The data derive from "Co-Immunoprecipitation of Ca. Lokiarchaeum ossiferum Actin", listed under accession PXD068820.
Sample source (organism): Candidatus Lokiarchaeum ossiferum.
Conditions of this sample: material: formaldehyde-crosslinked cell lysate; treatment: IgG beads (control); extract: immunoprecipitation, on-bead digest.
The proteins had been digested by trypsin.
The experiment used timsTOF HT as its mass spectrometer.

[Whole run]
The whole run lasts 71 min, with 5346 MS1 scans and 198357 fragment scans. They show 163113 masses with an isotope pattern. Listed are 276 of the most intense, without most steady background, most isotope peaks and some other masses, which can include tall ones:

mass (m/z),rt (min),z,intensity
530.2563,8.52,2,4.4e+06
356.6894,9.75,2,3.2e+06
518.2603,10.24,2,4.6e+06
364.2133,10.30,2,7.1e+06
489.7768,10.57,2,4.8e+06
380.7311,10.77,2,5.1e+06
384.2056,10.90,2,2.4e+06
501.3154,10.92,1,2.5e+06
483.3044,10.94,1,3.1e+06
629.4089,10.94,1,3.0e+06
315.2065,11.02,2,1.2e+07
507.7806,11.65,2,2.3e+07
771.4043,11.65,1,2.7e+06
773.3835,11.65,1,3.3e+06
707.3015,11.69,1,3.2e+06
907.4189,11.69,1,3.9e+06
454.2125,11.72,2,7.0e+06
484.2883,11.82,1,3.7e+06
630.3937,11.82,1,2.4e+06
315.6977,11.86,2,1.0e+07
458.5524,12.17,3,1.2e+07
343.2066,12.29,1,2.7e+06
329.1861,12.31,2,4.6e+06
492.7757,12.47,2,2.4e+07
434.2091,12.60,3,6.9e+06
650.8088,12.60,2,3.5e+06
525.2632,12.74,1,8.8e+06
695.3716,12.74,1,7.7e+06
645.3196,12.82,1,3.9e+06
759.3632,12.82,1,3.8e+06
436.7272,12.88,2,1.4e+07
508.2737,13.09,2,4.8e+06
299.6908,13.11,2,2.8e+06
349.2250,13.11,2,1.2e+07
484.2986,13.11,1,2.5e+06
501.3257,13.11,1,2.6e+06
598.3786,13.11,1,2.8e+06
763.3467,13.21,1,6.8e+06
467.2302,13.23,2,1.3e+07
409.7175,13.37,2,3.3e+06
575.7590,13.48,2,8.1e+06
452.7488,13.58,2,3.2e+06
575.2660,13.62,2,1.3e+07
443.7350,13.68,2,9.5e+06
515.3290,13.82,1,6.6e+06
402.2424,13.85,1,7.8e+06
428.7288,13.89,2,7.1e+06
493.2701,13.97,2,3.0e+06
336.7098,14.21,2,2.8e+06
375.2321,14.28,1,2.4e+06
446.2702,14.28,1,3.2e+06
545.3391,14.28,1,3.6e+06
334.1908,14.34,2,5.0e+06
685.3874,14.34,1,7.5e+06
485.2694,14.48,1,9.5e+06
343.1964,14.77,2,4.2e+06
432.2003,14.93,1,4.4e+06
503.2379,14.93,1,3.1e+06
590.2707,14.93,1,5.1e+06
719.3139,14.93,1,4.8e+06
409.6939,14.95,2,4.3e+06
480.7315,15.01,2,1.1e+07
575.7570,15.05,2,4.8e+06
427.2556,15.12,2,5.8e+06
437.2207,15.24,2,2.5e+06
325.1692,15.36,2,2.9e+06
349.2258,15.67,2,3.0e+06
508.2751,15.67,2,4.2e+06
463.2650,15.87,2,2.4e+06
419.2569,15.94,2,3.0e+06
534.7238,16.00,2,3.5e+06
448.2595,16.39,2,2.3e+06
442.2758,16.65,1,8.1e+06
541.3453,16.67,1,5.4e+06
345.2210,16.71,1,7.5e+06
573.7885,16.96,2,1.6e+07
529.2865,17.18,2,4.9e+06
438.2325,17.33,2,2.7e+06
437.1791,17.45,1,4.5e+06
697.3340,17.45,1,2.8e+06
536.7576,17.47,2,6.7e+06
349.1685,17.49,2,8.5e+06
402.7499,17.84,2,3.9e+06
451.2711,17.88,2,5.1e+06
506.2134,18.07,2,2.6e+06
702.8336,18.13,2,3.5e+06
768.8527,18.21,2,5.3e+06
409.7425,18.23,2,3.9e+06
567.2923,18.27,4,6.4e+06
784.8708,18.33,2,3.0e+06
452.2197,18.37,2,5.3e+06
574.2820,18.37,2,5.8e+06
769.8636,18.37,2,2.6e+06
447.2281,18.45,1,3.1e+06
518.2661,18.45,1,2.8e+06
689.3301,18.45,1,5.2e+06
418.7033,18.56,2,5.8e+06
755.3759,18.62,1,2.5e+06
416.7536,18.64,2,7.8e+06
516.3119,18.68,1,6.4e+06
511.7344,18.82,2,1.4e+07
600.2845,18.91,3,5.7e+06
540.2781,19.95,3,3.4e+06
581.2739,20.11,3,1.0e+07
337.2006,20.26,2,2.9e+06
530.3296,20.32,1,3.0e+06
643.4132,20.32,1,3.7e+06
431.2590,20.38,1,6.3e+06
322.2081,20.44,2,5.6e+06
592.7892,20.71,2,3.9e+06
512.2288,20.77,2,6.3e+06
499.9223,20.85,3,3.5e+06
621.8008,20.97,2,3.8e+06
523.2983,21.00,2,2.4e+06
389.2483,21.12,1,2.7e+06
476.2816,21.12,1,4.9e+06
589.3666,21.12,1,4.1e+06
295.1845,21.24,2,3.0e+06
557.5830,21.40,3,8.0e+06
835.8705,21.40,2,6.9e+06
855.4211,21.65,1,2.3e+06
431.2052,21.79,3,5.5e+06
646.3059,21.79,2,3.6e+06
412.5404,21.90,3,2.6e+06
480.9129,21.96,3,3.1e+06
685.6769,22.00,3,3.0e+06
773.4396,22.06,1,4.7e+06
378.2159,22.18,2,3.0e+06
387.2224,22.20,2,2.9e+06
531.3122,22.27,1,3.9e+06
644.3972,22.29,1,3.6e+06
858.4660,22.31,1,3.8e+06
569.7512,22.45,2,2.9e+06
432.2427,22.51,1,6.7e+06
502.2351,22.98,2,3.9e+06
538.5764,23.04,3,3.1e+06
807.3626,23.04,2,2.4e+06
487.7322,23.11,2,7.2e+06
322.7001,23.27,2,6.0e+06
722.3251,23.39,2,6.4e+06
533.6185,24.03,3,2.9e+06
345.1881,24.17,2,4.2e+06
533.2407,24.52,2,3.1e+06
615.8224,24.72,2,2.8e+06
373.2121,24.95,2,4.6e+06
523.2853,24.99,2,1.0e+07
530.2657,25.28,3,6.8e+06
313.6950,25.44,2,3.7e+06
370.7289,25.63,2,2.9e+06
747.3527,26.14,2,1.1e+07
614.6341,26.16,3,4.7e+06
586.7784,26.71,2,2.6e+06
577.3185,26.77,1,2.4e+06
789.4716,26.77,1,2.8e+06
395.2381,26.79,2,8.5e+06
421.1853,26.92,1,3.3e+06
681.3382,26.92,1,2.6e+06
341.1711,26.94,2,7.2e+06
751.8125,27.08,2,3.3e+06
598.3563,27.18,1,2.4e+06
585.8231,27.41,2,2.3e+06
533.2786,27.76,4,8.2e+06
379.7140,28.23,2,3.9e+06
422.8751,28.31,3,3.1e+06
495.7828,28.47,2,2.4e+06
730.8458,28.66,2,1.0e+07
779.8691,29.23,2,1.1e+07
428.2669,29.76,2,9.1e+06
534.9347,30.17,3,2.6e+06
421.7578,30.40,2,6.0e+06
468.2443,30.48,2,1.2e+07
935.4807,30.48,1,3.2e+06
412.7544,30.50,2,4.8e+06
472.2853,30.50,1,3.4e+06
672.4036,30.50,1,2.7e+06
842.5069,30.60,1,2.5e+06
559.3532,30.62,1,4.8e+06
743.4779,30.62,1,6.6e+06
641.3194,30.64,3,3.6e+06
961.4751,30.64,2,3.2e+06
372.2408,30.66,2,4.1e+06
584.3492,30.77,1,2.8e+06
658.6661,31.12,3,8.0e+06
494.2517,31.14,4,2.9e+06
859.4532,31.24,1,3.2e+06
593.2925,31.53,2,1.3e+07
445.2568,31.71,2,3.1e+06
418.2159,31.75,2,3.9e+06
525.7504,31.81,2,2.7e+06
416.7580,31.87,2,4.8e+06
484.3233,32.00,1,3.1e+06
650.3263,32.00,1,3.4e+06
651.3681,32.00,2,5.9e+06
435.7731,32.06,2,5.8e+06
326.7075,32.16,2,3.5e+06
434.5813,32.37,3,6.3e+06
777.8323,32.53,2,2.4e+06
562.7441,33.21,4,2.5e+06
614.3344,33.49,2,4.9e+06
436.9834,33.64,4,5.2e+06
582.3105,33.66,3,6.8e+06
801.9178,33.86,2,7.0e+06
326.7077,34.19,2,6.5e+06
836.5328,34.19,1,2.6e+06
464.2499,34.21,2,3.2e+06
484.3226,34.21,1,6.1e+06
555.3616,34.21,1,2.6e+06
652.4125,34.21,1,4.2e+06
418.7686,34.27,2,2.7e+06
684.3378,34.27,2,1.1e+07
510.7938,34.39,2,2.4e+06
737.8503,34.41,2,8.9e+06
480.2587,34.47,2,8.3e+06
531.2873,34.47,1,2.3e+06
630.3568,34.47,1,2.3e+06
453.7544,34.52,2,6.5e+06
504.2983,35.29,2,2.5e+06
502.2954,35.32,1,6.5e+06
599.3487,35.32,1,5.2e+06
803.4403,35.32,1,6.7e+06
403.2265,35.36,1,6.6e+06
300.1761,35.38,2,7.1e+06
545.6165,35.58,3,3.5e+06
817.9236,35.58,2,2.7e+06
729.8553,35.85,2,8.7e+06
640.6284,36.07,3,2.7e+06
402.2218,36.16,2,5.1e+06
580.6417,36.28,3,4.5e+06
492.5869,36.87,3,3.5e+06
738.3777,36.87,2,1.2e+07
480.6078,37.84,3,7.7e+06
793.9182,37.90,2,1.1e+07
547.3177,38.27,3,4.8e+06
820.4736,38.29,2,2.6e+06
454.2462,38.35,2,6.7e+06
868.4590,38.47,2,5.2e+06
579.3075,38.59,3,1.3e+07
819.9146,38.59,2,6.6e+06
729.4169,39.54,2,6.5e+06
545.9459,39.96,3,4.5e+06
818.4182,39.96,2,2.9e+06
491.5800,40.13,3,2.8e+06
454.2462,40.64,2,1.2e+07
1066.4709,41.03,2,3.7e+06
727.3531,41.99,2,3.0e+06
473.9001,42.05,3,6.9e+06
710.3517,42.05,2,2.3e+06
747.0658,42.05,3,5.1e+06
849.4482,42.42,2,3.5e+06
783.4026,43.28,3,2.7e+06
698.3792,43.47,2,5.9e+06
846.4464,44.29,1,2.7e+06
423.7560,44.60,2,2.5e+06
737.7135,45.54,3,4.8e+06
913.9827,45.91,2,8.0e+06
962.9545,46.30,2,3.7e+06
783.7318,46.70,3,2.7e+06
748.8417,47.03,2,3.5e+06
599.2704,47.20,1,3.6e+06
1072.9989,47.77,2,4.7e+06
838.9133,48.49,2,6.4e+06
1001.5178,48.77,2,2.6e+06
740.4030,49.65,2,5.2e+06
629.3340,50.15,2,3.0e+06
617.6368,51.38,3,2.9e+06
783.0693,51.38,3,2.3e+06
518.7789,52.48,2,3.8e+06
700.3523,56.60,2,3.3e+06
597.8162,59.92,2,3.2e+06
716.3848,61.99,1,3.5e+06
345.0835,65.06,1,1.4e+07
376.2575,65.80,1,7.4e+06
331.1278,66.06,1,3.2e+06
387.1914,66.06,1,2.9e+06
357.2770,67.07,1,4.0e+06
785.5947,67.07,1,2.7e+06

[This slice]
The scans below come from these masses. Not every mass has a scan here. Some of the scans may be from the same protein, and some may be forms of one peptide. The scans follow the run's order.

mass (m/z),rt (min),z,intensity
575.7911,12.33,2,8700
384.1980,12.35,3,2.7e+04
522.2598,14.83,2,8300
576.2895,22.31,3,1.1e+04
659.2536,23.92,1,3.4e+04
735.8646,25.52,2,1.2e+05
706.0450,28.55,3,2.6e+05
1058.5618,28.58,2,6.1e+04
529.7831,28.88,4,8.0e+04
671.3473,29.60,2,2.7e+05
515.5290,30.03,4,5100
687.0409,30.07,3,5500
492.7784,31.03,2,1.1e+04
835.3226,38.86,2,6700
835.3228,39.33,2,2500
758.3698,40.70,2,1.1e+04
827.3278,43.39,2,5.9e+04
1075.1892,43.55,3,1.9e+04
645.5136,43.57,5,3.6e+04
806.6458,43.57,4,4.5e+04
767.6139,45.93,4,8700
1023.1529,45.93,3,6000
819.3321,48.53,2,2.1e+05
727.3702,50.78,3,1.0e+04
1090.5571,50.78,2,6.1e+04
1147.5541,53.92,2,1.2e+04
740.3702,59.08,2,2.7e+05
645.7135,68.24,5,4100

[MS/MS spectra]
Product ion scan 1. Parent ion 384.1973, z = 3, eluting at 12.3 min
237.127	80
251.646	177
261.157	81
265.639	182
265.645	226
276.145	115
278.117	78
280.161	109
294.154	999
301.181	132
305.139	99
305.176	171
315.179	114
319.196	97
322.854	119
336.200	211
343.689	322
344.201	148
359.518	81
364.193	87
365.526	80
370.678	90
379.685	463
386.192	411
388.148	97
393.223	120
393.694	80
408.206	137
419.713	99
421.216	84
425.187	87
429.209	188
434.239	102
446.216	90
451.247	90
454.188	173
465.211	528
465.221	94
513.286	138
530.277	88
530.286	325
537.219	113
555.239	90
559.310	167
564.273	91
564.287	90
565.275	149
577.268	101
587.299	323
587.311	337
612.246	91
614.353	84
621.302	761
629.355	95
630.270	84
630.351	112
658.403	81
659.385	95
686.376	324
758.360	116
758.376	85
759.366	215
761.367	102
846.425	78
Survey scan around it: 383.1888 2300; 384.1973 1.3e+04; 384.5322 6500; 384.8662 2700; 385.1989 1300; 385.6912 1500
Peptide matches: {"GHVVHGVC[Carbamidomethyl]TGK": "98%"}
Peak annotations: 294.154 b3, 621.302 y6, 465.211 y4, 379.685 y7++, 530.286 b5, 686.376 b7, 587.299 b6, 343.689 b7++, 265.645 b5++, 336.200 internal HVV, 454.188 internal HGVC[Carbamidomethyl], 305.176 y3, 559.310 a6, 393.223 b4, 758.360 y7, 276.145 b3-H2O, 465.221 b9-H2O++, 370.678 y7-H2O++, 564.287 y5

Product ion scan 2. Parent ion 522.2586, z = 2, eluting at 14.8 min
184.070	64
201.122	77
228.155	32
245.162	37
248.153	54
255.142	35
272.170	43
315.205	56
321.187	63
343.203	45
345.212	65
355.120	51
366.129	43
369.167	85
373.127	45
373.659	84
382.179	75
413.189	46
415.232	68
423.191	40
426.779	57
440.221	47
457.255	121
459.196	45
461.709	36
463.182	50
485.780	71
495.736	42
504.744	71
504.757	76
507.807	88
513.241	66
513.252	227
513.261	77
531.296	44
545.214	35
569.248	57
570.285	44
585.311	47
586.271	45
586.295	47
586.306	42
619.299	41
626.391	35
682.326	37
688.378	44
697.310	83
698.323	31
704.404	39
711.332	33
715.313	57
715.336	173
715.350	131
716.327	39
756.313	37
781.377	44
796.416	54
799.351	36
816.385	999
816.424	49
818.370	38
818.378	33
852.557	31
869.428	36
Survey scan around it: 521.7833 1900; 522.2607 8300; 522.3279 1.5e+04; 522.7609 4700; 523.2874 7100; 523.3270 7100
Peptide matches: {"QVTEENAPR": "99%"}
Peak annotations: 816.385 y7, 513.252 p-H2O++, 715.336 y6, 457.255 y4, 201.122 internal VT, 569.248 b5-H2O, 586.295 y5, 440.221 b4-H2O, 343.203 y3, 272.170 y2, 799.351 y7-NH3, 255.142 y2-NH3, 698.323 y6-NH3

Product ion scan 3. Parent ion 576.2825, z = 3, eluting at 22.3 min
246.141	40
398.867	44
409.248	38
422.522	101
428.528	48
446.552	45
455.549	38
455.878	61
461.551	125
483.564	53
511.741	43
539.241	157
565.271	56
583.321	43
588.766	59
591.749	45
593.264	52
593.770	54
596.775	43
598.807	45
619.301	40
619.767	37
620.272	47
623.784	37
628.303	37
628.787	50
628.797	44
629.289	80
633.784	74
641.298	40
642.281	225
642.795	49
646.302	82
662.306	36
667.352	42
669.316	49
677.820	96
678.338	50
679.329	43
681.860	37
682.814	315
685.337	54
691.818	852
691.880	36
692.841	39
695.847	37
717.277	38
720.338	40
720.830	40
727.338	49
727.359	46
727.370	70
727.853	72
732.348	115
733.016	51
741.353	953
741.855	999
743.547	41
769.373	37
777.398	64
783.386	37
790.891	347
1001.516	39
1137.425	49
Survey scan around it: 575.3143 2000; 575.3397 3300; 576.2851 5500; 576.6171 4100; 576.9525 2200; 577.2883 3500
Peptide matches: {"RHNMKPEEC[Carbamidomethyl]TVVVQ": "99%"}
Peak annotations: 741.855 b12++ isotope, 741.353 b12++, 691.818 b11++, 790.891 b13++, 682.814 b11-H2O++, 642.281 b10++, 539.241 b4, 732.348 b12-H2O++, 591.749 b9++, 511.741 b8++, 667.352 b5, 246.141 y2

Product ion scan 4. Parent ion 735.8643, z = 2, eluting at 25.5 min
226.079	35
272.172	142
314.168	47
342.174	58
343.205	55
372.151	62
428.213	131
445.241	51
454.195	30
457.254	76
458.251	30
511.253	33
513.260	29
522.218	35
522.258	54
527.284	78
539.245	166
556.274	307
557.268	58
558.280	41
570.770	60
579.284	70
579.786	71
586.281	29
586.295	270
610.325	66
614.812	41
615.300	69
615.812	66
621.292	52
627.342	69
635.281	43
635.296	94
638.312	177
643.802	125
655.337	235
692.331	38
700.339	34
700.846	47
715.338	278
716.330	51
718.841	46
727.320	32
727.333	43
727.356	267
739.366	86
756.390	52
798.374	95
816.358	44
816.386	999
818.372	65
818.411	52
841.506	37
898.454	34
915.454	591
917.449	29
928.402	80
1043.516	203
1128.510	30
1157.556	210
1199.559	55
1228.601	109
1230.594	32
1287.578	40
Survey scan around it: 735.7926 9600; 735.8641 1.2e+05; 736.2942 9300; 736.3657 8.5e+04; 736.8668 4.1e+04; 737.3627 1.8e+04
Relative to scan 2, this peptide measures about 427.21 Da heavier. The peaks in common include that scan's y2, y3, y4, y5, y6 and y7.
Peptide matches: {"ALENQVTEENAPR": "99%"}
Peak annotations: 816.386 y7, 915.454 y8, 556.274 b5, 715.338 y6, 586.295 y5, 727.356 p-NH3++, 655.337 b6, 1157.556 y10, 1043.516 y9, 638.312 b6-NH3, 539.245 b5-NH3, 272.172 y2, 428.213 b4, 643.802 y11++, 798.374 y7-H2O, 635.296 y11-NH3++, 739.366 b7-NH3, 457.254 y4, 579.786 y10++ isotope, 579.284 y10++, 372.151 internal ENQ, 570.770 y10-NH3++, 343.205 y3, 1199.559 b11, 522.258 y9++, 756.390 b7, 314.168 b3, 700.846 y12++ isotope, 700.339 y12++, 1128.510 b10, 513.260 y9-H2O++

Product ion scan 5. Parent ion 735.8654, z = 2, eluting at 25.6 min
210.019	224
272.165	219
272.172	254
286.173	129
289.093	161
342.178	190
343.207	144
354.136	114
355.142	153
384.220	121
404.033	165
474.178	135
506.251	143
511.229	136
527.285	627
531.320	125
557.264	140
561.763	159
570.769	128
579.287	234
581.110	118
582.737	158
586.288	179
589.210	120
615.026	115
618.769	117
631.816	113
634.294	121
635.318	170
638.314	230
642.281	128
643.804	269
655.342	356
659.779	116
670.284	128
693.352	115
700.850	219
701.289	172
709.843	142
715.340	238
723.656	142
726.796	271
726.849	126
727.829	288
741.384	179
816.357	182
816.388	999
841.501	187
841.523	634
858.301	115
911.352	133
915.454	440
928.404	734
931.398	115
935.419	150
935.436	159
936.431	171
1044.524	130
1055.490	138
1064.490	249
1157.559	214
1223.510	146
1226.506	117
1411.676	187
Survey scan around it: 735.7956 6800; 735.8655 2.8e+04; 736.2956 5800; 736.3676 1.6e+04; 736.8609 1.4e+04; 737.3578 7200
Same precursor as scan 4 and at about the same time. Shared peaks include scan 4's y2, y3, y6, y7, y8, y10, y10++ and y11++.
Peptide matches: {"ALENQVTEENAPR": "99%"}
Peak annotations: 816.388 y7, 915.454 y8, 655.342 b6, 643.804 y11++, 272.172 y2, 715.340 y6, 579.287 y10++, 638.314 b6-NH3, 1157.559 y10, 342.178 internal NQV, 343.207 y3, 286.173 a3, 570.769 y10-NH3++

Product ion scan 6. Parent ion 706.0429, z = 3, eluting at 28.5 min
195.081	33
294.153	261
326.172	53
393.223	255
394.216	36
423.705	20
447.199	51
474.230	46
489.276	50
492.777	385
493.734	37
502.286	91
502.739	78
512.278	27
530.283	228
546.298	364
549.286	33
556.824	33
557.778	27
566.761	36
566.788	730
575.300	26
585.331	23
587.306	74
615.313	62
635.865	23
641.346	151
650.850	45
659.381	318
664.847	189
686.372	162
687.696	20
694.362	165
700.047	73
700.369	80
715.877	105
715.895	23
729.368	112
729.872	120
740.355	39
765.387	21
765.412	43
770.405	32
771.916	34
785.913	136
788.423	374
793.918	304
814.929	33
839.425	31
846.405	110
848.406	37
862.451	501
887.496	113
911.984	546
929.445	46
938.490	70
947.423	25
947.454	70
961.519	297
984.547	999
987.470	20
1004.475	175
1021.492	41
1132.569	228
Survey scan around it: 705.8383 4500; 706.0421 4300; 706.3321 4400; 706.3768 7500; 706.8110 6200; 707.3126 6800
Relative to scan 1, this peptide measures about 965.54 Da heavier. The peaks in common include scan 1's b3, b4, b5, b6 and b7. Shifted by that mass, divided by the ion's charge: that scan's y7++ to 862.451 (y17++ here).
Peptide matches: {"GHVVHGVC[Carbamidomethyl]TGKPVEIGGSLGR": "99%"}
Peak annotations: 984.547 y10, 566.788 b11++, 911.984 y18++, 862.451 y17++, 492.777 y10++, 788.423 y8, 546.298 y6, 659.381 y7, 793.918 y16++, 961.519 y19++, 294.153 b3, 393.223 b4, 530.283 b5, 1132.569 b11, 664.847 b13++, 1004.475 b10, 686.372 b7, 641.346 y19+++, 785.913 b15++, 729.872 b14++ isotope, 887.496 y9, 729.368 b14++, 846.405 b8, 715.877 y14++, 502.286 a5, 700.369 p-NH3+++, 502.739 b10++, 587.306 b6, 700.047 p-H2O+++, 947.454 b9, 615.313 b12++, 326.172 internal PVE, 447.199 internal C[Carbamidomethyl]TGK, 489.276 y5, 474.230 b9++, 929.445 b9-H2O, 765.412 y15++, 493.734 b10-H2O++, 556.824 y11++, 770.405 y8-H2O, 557.778 b11-H2O++, 512.278 b5-H2O, 635.865 y13++, 585.331 y12++, 423.705 b8++

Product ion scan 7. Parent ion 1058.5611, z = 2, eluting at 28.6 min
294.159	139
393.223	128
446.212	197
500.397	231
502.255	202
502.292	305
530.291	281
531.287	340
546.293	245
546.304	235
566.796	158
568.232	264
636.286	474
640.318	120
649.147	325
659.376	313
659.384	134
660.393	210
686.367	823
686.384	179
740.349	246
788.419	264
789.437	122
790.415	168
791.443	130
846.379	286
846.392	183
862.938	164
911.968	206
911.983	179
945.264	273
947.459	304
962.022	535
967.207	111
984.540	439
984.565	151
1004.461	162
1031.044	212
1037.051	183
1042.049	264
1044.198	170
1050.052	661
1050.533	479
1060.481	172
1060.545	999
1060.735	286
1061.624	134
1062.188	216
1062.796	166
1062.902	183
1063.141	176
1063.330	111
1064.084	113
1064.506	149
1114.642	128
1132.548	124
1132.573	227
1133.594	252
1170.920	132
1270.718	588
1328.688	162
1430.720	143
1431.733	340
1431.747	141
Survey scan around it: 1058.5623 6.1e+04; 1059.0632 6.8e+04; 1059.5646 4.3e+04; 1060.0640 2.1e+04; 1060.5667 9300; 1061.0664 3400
The same neutral mass as scan 6, at another charge and at about the same time. Recurring here: scan 6's b10, b11, b11++, y6, y7, y8, y10 and y18++.
Peptide matches: {"GHVVHGVC[Carbamidomethyl]TGKPVEIGGSLGR": "99%"}
Peak annotations: 686.367 b7, 1050.052 p-NH3++, 1270.718 y13, 984.540 y10, 947.459 b9, 530.291 b5, 788.419 y8, 546.304 y6, 1132.573 b11, 846.392 b8, 911.983 y18++, 1004.461 b10, 1328.688 b13, 566.796 b11++, 1430.720 y14, 294.159 b3, 659.384 y7, 393.223 b4

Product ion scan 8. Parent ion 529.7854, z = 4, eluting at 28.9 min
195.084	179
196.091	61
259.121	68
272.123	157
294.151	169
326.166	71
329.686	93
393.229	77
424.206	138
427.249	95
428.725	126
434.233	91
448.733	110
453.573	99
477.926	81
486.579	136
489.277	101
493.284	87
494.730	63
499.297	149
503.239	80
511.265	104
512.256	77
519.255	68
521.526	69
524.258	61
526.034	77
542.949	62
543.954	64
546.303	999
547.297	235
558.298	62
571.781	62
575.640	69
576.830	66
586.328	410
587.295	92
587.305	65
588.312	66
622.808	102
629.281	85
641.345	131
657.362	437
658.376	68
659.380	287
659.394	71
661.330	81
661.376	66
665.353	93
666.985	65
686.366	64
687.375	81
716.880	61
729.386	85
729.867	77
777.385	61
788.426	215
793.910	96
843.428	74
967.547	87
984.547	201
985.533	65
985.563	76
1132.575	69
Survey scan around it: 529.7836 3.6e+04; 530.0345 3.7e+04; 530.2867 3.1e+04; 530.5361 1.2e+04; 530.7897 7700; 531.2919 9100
Same neutral mass as scan 7, in a different charge state and at about the same time. Shared peaks include that scan's b3, b4, b7, b11, y6, y7, y8 and y10.
Peptide matches: {"GHVVHGVC[Carbamidomethyl]TGKPVEIGGSLGR": "99%"}
Peak annotations: 546.303 y6, 659.380 y7, 788.426 y8, 984.547 y10, 195.084 b2, 294.151 b3, 486.579 b14+++, 641.345 y19+++, 489.277 y5, 793.910 y16++, 393.229 b4, 1132.575 b11, 658.376 a7, 576.830 y12-NH3++, 587.305 b6, 686.366 b7, 777.385 b15-NH3++

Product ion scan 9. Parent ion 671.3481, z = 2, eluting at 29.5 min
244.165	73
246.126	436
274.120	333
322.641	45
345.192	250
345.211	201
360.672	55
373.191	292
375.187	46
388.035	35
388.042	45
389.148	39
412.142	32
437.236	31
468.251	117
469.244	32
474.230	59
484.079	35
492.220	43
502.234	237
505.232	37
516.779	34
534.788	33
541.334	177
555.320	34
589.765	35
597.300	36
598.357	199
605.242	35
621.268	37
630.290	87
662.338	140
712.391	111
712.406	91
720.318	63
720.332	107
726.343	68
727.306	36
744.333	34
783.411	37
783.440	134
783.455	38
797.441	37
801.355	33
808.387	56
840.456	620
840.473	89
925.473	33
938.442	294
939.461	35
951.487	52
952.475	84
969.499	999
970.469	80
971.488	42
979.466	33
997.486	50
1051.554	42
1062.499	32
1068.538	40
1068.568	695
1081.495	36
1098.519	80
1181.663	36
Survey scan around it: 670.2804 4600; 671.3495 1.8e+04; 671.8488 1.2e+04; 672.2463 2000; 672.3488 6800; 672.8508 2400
Peptide matches: {"C[Carbamidomethyl]LVEGANGPVTPK": "99%"}
Peak annotations: 969.499 y10, 1068.568 y11, 840.456 y9, 246.126 a2, 274.120 b2, 373.191 b3, 345.192 a3, 502.234 b4, 345.211 y3, 598.357 y6, 541.334 y5, 662.338 p-H2O++, 783.440 y8, 712.406 y7, 630.290 b6, 952.475 y10-NH3, 1098.519 b11, 244.165 y2, 951.487 y10-H2O, 997.486 b10, 1051.554 y11-NH3, 1081.495 b11-NH3, 1181.663 y12, 727.306 b7-NH3, 744.333 b7, 534.788 y11++, 801.355 b8, 979.466 b10-H2O

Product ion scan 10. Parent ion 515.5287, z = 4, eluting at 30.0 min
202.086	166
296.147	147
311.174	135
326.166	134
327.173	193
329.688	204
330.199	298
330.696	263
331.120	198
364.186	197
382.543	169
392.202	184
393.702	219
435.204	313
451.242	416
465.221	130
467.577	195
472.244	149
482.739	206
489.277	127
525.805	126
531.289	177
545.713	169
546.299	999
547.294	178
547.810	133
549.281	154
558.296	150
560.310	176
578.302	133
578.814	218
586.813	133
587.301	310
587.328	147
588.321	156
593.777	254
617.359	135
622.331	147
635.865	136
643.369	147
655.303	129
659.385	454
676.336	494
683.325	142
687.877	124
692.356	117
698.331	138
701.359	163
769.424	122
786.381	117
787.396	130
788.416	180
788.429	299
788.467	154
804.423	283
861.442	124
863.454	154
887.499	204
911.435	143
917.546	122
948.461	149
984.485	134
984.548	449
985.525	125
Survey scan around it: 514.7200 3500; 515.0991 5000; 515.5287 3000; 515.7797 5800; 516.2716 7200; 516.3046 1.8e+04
Compared with scan 6, the neutral mass is about 57.02 Da lighter. Recurring here: scan 6's b6, y5, y6, y7, y8, y9, y10 and y13++. Moved by the same mass, divided by the ion's charge: scan 6's b12++ to 586.813, y19+++ to 622.331.
Peptide matches: {"GHVVHGVCTGKPVEIGGSLGR": "90%"}
Peak annotations: 546.299 y6, 659.385 y7, 984.548 y10, 587.301 b6, 788.429 y8, 330.199 y7++, 887.499 y9, 467.577 b14+++, 472.244 y5-NH3, 622.331 y19+++, 635.865 y13++, 547.810 y11-H2O++, 586.813 b12++, 465.221 b10-H2O++, 489.277 y5, 692.356 b14-NH3++

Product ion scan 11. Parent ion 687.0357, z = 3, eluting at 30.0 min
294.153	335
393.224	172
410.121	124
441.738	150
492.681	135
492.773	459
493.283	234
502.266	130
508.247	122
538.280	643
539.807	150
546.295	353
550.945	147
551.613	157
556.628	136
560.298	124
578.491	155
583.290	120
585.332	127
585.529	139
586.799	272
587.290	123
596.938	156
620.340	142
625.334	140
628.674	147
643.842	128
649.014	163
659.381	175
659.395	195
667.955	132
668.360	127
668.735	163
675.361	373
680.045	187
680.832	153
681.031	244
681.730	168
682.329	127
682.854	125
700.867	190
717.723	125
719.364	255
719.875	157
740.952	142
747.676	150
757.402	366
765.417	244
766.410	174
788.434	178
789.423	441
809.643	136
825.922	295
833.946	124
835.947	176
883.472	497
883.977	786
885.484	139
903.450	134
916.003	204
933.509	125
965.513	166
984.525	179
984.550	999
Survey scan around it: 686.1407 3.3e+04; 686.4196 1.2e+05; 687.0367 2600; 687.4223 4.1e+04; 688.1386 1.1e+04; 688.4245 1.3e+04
The same neutral mass as scan 10, at another charge and at about the same time. Shared peaks include scan 10's b12++, y6, y7, y8 and y10.
Peptide matches: {"GHVVHGVCTGKPVEIGGSLGR": "90%"}
Peak annotations: 984.550 y10, 883.977 y18++ isotope, 538.280 b11++, 883.472 y18++, 492.773 y10++, 757.402 b15++, 546.295 y6, 294.153 b3, 586.799 b12++, 681.031 p-H2O+++, 765.417 y16++, 700.867 b14++, 788.434 y8, 659.381 y7, 393.224 b4, 585.332 y12++, 668.360 b7-H2O, 833.946 y17++

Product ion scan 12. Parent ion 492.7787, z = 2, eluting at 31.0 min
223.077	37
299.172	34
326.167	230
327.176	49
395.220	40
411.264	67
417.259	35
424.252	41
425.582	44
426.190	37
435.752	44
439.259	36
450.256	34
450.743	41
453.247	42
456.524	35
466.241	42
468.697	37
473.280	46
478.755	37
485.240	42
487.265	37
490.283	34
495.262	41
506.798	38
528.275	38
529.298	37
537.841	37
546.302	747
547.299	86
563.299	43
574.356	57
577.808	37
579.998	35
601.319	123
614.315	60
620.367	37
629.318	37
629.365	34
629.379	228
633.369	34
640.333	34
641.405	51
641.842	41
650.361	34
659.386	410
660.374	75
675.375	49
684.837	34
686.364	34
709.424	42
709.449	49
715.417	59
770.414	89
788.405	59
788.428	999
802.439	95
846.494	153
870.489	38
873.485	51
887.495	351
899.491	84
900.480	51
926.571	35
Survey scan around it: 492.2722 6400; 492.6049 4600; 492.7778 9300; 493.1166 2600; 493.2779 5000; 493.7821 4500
Against scan 11, this peptide measures about 1074.54 Da lighter. Shared peaks include that scan's y6, y7 and y8.
Peptide matches: {"PVEIGGSLGR": "99%"}
Peak annotations: 788.428 y8, 546.302 y6, 659.386 y7, 887.495 y9, 770.414 y8-H2O, 411.264 a4, 439.259 b4, 640.333 b7

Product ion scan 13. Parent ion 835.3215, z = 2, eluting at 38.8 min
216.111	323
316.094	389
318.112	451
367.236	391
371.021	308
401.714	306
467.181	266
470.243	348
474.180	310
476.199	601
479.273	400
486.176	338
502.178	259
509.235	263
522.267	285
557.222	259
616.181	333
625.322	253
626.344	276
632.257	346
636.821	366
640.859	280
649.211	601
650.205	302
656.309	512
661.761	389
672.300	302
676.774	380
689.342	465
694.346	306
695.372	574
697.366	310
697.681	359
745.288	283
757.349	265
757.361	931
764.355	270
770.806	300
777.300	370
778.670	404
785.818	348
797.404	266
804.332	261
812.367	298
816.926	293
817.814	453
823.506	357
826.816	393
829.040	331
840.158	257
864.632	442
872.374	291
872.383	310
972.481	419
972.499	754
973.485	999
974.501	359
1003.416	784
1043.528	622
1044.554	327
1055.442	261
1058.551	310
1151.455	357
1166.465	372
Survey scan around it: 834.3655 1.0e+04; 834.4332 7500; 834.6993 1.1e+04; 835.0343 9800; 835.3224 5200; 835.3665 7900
Peptide matches: {"EMGWM[Oxidation]M[Oxidation]DTYSMQK": "55%", "EM[Oxidation]GWM[Oxidation]MDTYSMQK": "35%", "EMGW[Oxidation]M[Oxidation]MDTYSMQK": "5%"}
Same sequence; the site is what is uncertain.
Peak annotations, taking the likeliest candidate: 757.361 y6, 656.309 y5, 318.112 b3, 826.816 p-NH3++, 676.774 y10++, 1166.465 y9, 486.176 b4-H2O, 872.383 y7, 770.806 y12++

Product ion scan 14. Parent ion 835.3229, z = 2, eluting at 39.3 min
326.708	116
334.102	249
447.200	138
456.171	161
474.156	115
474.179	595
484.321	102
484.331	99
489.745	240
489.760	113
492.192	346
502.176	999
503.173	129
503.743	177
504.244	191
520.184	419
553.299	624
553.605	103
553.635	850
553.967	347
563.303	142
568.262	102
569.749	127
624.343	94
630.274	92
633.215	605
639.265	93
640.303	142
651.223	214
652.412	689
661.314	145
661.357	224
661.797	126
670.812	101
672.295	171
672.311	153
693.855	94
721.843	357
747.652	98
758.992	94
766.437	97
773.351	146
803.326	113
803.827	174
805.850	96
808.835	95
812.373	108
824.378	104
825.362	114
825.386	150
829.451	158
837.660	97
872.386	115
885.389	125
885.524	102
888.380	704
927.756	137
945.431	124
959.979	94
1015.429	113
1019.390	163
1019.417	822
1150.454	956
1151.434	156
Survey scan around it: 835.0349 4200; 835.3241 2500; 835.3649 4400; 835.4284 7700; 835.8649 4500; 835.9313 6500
Peptide matches: {"EM[Oxidation]GWMMDTYSM[Oxidation]QK": "98%"}
Peak annotations: 502.176 b4-H2O, 1150.454 y9, 1019.417 y8, 888.380 y7, 633.215 b5-H2O, 520.184 b4, 492.192 a4, 334.102 b3, 651.223 b5, 672.295 y5, 773.351 y6, 824.378 y7-CH4SO

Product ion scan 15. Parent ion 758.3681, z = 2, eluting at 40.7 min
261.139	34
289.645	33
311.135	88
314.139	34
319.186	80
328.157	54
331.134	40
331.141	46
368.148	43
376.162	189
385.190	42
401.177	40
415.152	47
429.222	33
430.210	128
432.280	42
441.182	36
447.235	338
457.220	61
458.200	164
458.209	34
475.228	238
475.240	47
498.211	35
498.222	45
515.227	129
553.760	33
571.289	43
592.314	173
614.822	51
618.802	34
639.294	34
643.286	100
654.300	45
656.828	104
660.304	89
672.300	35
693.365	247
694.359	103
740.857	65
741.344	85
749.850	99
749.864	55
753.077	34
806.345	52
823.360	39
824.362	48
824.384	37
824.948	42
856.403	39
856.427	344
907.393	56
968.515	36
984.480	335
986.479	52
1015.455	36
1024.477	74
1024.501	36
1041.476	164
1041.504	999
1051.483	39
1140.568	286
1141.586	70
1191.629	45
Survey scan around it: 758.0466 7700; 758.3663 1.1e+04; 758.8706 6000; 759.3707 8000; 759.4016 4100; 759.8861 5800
Peptide matches: {"GFGNVGQYTC[Carbamidomethyl]LTAK": "99%"}
Peak annotations: 1041.504 y9, 856.427 y7, 447.235 a5, 984.480 y8, 1140.568 y10, 693.365 y6, 475.228 b5, 376.162 b4, 592.314 y5, 458.200 b5-NH3, 515.227 b6-NH3, 643.286 b7-NH3, 749.850 p-NH3++, 660.304 b7, 1024.477 y9-NH3, 457.220 b5-H2O, 907.393 b9-NH3, 806.345 b8-NH3, 432.280 y4, 823.360 b8, 618.802 y11-H2O++

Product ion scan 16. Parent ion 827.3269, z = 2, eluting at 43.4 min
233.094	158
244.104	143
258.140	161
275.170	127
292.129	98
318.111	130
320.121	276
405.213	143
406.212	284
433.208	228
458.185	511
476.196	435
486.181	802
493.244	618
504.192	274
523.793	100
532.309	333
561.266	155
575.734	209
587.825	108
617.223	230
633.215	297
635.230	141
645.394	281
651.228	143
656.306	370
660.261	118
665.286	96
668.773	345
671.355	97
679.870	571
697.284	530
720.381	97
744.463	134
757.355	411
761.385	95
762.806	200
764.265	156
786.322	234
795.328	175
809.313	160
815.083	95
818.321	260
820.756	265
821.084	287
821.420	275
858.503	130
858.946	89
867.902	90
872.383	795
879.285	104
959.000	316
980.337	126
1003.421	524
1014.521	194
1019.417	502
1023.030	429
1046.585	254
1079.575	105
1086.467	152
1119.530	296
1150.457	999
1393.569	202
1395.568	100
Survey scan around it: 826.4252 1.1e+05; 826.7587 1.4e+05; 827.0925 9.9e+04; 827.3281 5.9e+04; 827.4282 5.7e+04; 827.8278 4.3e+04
Compared with scan 14, this peptide measures about 15.99 Da lighter. Shared peaks include that scan's b5 and y9. Shifted by that mass: that scan's b3 to 318.111, b4 to 504.192, y5 to 656.306, y6 to 757.355, y7 to 872.383.
Peptide matches: {"EMGWM[Oxidation]MDTYSMQK": "75%", "EMGWMM[Oxidation]DTYSMQK": "20%"}
Same sequence; the site is what is uncertain.
Peak annotations, taking the likeliest candidate: 1150.457 y9, 486.181 b4-H2O, 872.383 y7, 493.244 y4, 697.284 y11++, 1003.421 y8, 476.196 a4, 757.355 y6, 656.306 y5, 668.773 y10++, 633.215 b5-H2O, 406.212 y3, 504.192 b4, 818.321 p-H2O++, 575.734 y9++, 1393.569 y11, 762.806 y12++, 795.328 p-CH4SO++, 233.094 a2, 764.265 b6-H2O, 1086.467 y9-CH4SO, 651.228 b5, 318.111 b3, 275.170 y2, 980.337 b8-H2O, 660.261 y10-NH3++, 879.285 b7-H2O, 665.286 y11-CH4SO++

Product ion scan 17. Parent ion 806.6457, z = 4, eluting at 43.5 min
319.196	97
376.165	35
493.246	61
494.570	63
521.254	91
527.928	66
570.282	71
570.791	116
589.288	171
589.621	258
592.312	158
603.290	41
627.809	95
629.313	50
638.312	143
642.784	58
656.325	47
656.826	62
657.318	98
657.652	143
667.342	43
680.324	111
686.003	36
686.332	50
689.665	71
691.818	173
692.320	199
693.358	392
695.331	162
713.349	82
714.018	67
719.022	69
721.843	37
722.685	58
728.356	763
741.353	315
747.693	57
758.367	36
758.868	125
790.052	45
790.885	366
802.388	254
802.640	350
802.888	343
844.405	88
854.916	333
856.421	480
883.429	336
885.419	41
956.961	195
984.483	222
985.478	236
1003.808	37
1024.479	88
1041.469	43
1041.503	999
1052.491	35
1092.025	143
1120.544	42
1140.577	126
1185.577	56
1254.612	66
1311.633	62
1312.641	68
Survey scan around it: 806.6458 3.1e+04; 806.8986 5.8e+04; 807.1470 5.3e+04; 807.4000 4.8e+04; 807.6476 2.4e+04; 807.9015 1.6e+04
Against scan 3, this peptide measures about 1496.73 Da heavier. Shared peaks include that scan's b5, b11++, b12++ and b13++.
Peptide matches: {"RHNMKPEEC[Carbamidomethyl]TVVVQGFGNVGQYTC[Carbamidomethyl]LTAK": "99%"}
Peak annotations: 1041.503 y9, 728.356 b19+++, 856.421 y7, 693.358 y6, 790.885 b13++, 802.640 p-NH3++++ isotope, 802.888 p-NH3++++ 2nd isotope, 883.429 b15++, 854.916 b14++, 741.353 b12++, 589.621 b15+++ isotope, 802.388 p-NH3++++, 985.478 b17++, 984.483 y8, 692.320 b11++ isotope, 956.961 b16++, 691.818 b11++, 589.288 b15+++, 695.331 b18+++, 592.312 y5, 1092.025 b19++, 638.312 b16+++, 657.652 b17+++ isotope, 1140.577 y10, 570.791 y10++, 657.318 b17+++, 319.196 y3, 627.809 y11++, 521.254 y9++, 844.405 b22+++, 1024.479 y9-NH3, 570.282 b14+++, 1312.641 y12 isotope, 1254.612 y11, 494.570 b12+++, 1311.633 y12, 656.826 y12++ isotope, 656.325 y12++, 790.052 b21+++, 667.342 b5, 1120.544 b20++, 758.367 y14++, 376.165 internal GFGN

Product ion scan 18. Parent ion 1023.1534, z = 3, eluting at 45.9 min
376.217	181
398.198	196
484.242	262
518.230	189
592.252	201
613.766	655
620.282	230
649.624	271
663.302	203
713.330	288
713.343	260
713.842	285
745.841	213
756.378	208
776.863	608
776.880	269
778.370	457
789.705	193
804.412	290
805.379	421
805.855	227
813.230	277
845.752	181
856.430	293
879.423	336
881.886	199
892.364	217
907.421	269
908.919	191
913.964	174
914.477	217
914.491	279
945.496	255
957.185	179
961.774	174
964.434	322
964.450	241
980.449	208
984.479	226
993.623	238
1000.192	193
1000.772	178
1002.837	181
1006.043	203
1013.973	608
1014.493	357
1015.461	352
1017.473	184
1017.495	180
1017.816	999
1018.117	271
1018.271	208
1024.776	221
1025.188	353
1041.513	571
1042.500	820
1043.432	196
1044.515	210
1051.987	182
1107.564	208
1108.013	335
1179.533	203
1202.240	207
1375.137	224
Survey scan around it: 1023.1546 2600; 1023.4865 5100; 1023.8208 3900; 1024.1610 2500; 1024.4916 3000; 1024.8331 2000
Relative to scan 17, the neutral mass is about 156.12 Da lighter. The peaks in common include that scan's y7, y8 and y9. Shifted by that mass, divided by the ion's charge: that scan's b11++ to 613.766 (b10++ here), b12++ to 663.302 (b11++ here), b14++ to 776.863 (b13++ here), b15++ to 805.379 (b14++ here), b17++ to 907.421 (b16++ here).
Peptide matches: {"HNMKPEEC[Carbamidomethyl]TVVVQGFGNVGQYTC[Carbamidomethyl]LTAK": "90%"}
Peak annotations: 1042.500 b19++, 613.766 b10++, 776.863 b13++, 1013.973 b18++, 1041.513 y9, 805.379 b14++, 856.430 y7, 907.421 b16++, 484.242 internal KPEE, 964.450 b17++, 984.479 y8, 1375.137 b24++, 663.302 b11++, 1179.533 b21-NH3++, 1017.473 p-NH3+++

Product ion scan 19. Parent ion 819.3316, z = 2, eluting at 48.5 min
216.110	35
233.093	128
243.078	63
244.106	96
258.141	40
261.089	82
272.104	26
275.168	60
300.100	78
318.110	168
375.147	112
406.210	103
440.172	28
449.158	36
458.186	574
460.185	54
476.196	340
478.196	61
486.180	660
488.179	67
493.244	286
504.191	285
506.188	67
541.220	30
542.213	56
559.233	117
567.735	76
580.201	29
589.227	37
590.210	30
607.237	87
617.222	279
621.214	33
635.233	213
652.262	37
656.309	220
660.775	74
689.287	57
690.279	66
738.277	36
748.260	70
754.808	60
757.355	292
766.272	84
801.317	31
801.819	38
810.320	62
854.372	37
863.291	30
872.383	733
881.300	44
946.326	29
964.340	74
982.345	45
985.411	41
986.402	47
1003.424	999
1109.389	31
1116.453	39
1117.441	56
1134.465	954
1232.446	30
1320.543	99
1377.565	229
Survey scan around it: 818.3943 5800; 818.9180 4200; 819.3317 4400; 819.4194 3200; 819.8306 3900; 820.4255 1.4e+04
Peptide matches: {"EMGWMMDTYSMQK": "99%"}
Peak annotations: 1003.424 y8, 1134.465 y9, 872.383 y7, 486.180 b4-H2O, 476.196 a4, 757.355 y6, 493.244 y4, 504.191 b4, 617.222 b5-H2O, 1377.565 y11, 656.309 y5, 635.233 b5, 318.110 b3, 233.093 a2, 375.147 internal MGW, 406.210 y3, 1320.543 y10, 244.106 internal GW, 607.237 a5, 766.272 b6, 261.089 b2, 300.100 b3-H2O, 567.735 y9++, 660.775 y10++, 964.340 b8-H2O, 748.260 b6-H2O, 506.188 internal MGWM, 243.078 b2-H2O, 810.320 p-H2O++, 275.168 y2, 754.808 y12++, 689.287 y11++, 1117.441 y9-NH3, 986.402 y8-NH3, 982.345 b8, 881.300 b7, 985.411 y8-H2O, 1116.453 y9-H2O, 652.262 y10-NH3++, 854.372 y7-H2O, 738.277 a6, 1232.446 b10, 863.291 b7-H2O

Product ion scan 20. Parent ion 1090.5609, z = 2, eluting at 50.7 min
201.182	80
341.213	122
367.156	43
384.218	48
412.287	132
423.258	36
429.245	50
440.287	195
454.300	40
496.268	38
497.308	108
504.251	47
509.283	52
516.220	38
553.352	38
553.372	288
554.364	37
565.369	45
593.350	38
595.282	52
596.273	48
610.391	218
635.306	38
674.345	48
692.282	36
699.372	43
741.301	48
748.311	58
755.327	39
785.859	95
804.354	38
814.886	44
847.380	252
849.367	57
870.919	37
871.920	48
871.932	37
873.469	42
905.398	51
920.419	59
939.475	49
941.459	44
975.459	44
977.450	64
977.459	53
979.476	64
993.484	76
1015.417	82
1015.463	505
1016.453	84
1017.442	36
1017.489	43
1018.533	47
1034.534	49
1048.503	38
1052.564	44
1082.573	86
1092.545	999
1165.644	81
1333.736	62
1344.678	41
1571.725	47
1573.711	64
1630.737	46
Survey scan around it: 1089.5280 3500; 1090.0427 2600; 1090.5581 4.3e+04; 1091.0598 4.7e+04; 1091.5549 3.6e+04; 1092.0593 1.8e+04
Peptide matches: {"IINVIGPETDIPAPDMNTGGR": "90%"}
Peak annotations: 1015.463 y10, 553.372 b5, 847.380 y8, 610.391 b6, 440.287 b4, 341.213 b3, 785.859 y15++, 1165.644 b11, 1333.736 b13, 977.459 y19++, 504.251 y5, 1052.564 b10, 870.919 y17++, 423.258 b4-NH3

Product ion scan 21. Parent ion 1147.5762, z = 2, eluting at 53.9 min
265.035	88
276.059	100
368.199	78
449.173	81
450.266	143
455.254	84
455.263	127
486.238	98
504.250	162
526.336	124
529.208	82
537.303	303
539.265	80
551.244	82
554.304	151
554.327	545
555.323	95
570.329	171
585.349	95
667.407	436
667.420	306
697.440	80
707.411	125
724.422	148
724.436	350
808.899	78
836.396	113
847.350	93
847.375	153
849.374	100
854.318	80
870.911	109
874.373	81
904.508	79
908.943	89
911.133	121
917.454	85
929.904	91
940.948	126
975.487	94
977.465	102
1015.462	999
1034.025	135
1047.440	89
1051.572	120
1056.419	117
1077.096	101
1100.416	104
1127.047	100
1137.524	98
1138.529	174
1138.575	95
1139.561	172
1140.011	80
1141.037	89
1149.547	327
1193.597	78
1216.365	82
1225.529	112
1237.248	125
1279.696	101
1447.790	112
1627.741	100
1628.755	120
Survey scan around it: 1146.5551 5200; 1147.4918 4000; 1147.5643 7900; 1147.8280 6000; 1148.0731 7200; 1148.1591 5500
Relative to scan 20, this peptide measures about 114.03 Da heavier. Shared peaks include that scan's y5, y8, y10, y17++ and y19++. Moved by the same mass: that scan's b4 to 554.327 (b5 here), b6 to 724.436 (b7 here), b11 to 1279.696 (b12 here), b13 to 1447.790 (b14 here).
Peptide matches: {"NIINVIGPETDIPAPDMNTGGR": "90%"}
Peak annotations: 1015.462 y10, 554.327 b5, 724.436 b7, 667.420 b6, 537.303 b5-NH3, 504.250 y5, 847.375 y8, 1034.025 y20++, 455.263 b4, 707.411 b7-NH3, 526.336 a5, 1628.755 y16 isotope, 1051.572 b10, 1447.790 b14, 870.911 y17++, 977.465 y19++, 1279.696 b12, 1627.741 y16, 486.238 y5-H2O, 1138.575 p-H2O++

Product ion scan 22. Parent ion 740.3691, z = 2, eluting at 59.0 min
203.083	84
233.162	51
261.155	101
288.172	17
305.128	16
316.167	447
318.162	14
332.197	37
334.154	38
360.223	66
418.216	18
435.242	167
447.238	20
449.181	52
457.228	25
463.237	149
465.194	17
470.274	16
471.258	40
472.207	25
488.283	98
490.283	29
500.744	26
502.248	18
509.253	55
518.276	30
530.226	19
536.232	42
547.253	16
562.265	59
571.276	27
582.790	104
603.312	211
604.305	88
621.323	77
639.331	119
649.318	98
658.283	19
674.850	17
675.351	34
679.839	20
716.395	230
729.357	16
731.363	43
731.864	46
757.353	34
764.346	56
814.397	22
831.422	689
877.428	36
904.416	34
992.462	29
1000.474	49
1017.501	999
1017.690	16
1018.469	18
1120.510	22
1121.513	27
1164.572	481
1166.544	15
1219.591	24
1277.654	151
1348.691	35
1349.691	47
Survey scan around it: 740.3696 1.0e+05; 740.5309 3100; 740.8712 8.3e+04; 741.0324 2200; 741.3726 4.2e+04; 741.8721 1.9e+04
Peptide matches: {"MALFWDLDQVNK": "99%"}
Peak annotations: 1017.501 y8, 831.422 y7, 1164.572 y9, 316.167 b3, 716.395 y6, 603.312 y5, 435.242 a4, 1277.654 y10, 463.237 b4, 639.331 y10++, 582.790 y9++, 261.155 y2, 649.318 b5, 488.283 y4, 203.083 b2, 621.323 a5, 360.223 y3, 562.265 internal LFWD, 764.346 b6, 509.253 y8++, 449.181 internal FWD, 1000.474 y8-NH3, 1349.691 y11 isotope, 731.864 p-NH3++, 731.363 p-H2O++, 471.258 y4-NH3, 334.154 internal FW, 332.197 internal ALF, 877.428 b7, 1348.691 y11, 518.276 internal ALFW, 992.462 b8, 1121.513 b9 isotope, 500.744 y8-NH3++, 472.207 internal DLDQ, 1219.591 b10, 1120.510 b9, 814.397 y7-NH3, 447.238 internal LFW, 530.226 internal WDLD, 674.850 y11++, 288.172 a3, 470.274 y4-H2O

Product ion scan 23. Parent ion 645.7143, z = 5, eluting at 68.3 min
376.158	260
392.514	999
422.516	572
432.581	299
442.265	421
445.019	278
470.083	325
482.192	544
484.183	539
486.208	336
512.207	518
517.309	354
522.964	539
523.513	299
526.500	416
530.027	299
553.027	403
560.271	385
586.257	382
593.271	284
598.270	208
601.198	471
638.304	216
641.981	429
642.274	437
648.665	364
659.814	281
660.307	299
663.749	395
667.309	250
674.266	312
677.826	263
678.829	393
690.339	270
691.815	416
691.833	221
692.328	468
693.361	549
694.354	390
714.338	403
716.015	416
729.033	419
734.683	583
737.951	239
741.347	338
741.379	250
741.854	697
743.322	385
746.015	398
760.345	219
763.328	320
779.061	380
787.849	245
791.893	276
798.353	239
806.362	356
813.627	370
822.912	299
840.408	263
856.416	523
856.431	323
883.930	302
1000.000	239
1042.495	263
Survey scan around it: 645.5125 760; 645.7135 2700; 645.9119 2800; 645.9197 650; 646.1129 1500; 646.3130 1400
Peptide matches: {"RHNMKPEEC[Carbamidomethyl]TVVVQGFGNVGQYTC[Carbamidomethyl]LTAK picked at isotope +1": "65%", "RHNMKPEEC[Carbamidomethyl]TVVVQGFGNVGQ[Deamidated]YTC[Carbamidomethyl]LTAK": "5%"}
Peak annotations, taking the likeliest candidate: 741.854 b12++ isotope, 693.361 y6, 642.274 b10++, 691.815 b11++, 741.347 b12++, 856.431 y7, 1042.495 b18++, 638.304 b16+++

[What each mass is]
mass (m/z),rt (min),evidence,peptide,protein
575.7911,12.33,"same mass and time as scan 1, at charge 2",GHVVHGVC[Carbamidomethyl]TGK,Glutamate dehydrogenase (A0ABY6HZ48)
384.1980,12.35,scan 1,GHVVHGVC[Carbamidomethyl]TGK,Glutamate dehydrogenase (A0ABY6HZ48)
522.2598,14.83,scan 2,QVTEENAPR,Glutamate dehydrogenase (A0ABY6HZ48)
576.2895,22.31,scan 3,RHNMKPEEC[Carbamidomethyl]TVVVQ,Glutamate dehydrogenase (A0ABY6HZ48)
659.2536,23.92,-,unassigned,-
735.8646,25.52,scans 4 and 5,ALENQVTEENAPR,Glutamate dehydrogenase (A0ABY6HZ48)
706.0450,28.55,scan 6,GHVVHGVC[Carbamidomethyl]TGKPVEIGGSLGR,Glutamate dehydrogenase (A0ABY6HZ48)
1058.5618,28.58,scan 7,GHVVHGVC[Carbamidomethyl]TGKPVEIGGSLGR,Glutamate dehydrogenase (A0ABY6HZ48)
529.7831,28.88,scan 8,GHVVHGVC[Carbamidomethyl]TGKPVEIGGSLGR,Glutamate dehydrogenase (A0ABY6HZ48)
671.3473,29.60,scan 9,C[Carbamidomethyl]LVEGANGPVTPK,Glutamate dehydrogenase (A0ABY6HZ48)
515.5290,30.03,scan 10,GHVVHGVCTGKPVEIGGSLGR,Glutamate dehydrogenase (A0ABY6HZ48)
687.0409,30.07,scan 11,GHVVHGVCTGKPVEIGGSLGR,Glutamate dehydrogenase (A0ABY6HZ48)
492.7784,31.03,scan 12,PVEIGGSLGR,Glutamate dehydrogenase (A0ABY6HZ48)
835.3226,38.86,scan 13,EMGWM[Oxidation]M[Oxidation]DTYSMQK (site uncertain),Glutamate dehydrogenase (A0ABY6HZ48)
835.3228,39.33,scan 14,EM[Oxidation]GWMMDTYSM[Oxidation]QK,Glutamate dehydrogenase (A0ABY6HZ48)
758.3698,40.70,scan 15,GFGNVGQYTC[Carbamidomethyl]LTAK,Glutamate dehydrogenase (A0ABY6HZ48)
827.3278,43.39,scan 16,EMGWM[Oxidation]MDTYSMQK (site uncertain),Glutamate dehydrogenase (A0ABY6HZ48)
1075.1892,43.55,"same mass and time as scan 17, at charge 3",RHNMKPEEC[Carbamidomethyl]TVVVQGFGNVGQYTC[Carbamidomethyl]LTAK,Glutamate dehydrogenase (A0ABY6HZ48)
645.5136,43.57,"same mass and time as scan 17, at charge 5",RHNMKPEEC[Carbamidomethyl]TVVVQGFGNVGQYTC[Carbamidomethyl]LTAK,Glutamate dehydrogenase (A0ABY6HZ48)
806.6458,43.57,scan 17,RHNMKPEEC[Carbamidomethyl]TVVVQGFGNVGQYTC[Carbamidomethyl]LTAK,Glutamate dehydrogenase (A0ABY6HZ48)
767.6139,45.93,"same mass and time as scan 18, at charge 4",HNMKPEEC[Carbamidomethyl]TVVVQGFGNVGQYTC[Carbamidomethyl]LTAK,Glutamate dehydrogenase (A0ABY6HZ48)
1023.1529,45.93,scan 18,HNMKPEEC[Carbamidomethyl]TVVVQGFGNVGQYTC[Carbamidomethyl]LTAK,Glutamate dehydrogenase (A0ABY6HZ48)
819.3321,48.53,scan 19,EMGWMMDTYSMQK,Glutamate dehydrogenase (A0ABY6HZ48)
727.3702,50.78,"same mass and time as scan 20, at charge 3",IINVIGPETDIPAPDMNTGGR,Glutamate dehydrogenase (A0ABY6HZ48)
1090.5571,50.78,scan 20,IINVIGPETDIPAPDMNTGGR,Glutamate dehydrogenase (A0ABY6HZ48)
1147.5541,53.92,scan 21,NIINVIGPETDIPAPDMNTGGR,Glutamate dehydrogenase (A0ABY6HZ48)
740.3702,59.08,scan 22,MALFWDLDQVNK,Glutamate dehydrogenase (A0ABY6HZ48)
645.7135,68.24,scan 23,RHNMKPEEC[Carbamidomethyl]TVVVQGFGNVGQYTC[Carbamidomethyl]LTAK picked at isotope +1 (uncertain),"Glutamate dehydrogenase (A0ABY6HZ48), if the peptide is right"

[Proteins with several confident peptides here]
- Scans 1, 2, 3, 4, 5, 6, 7, 8, 9, 10, 11, 12, 13, 14, 15, 16, 17, 18, 19, 20, 21 and 22: 14 peptides of Glutamate dehydrogenase (NEF87_004432, A0ABY6HZ48). These scans cover residues 131-186, 204-231, 296-308, 313-325 and 360-371 of its 418 residues. Scan 23 may belong here too.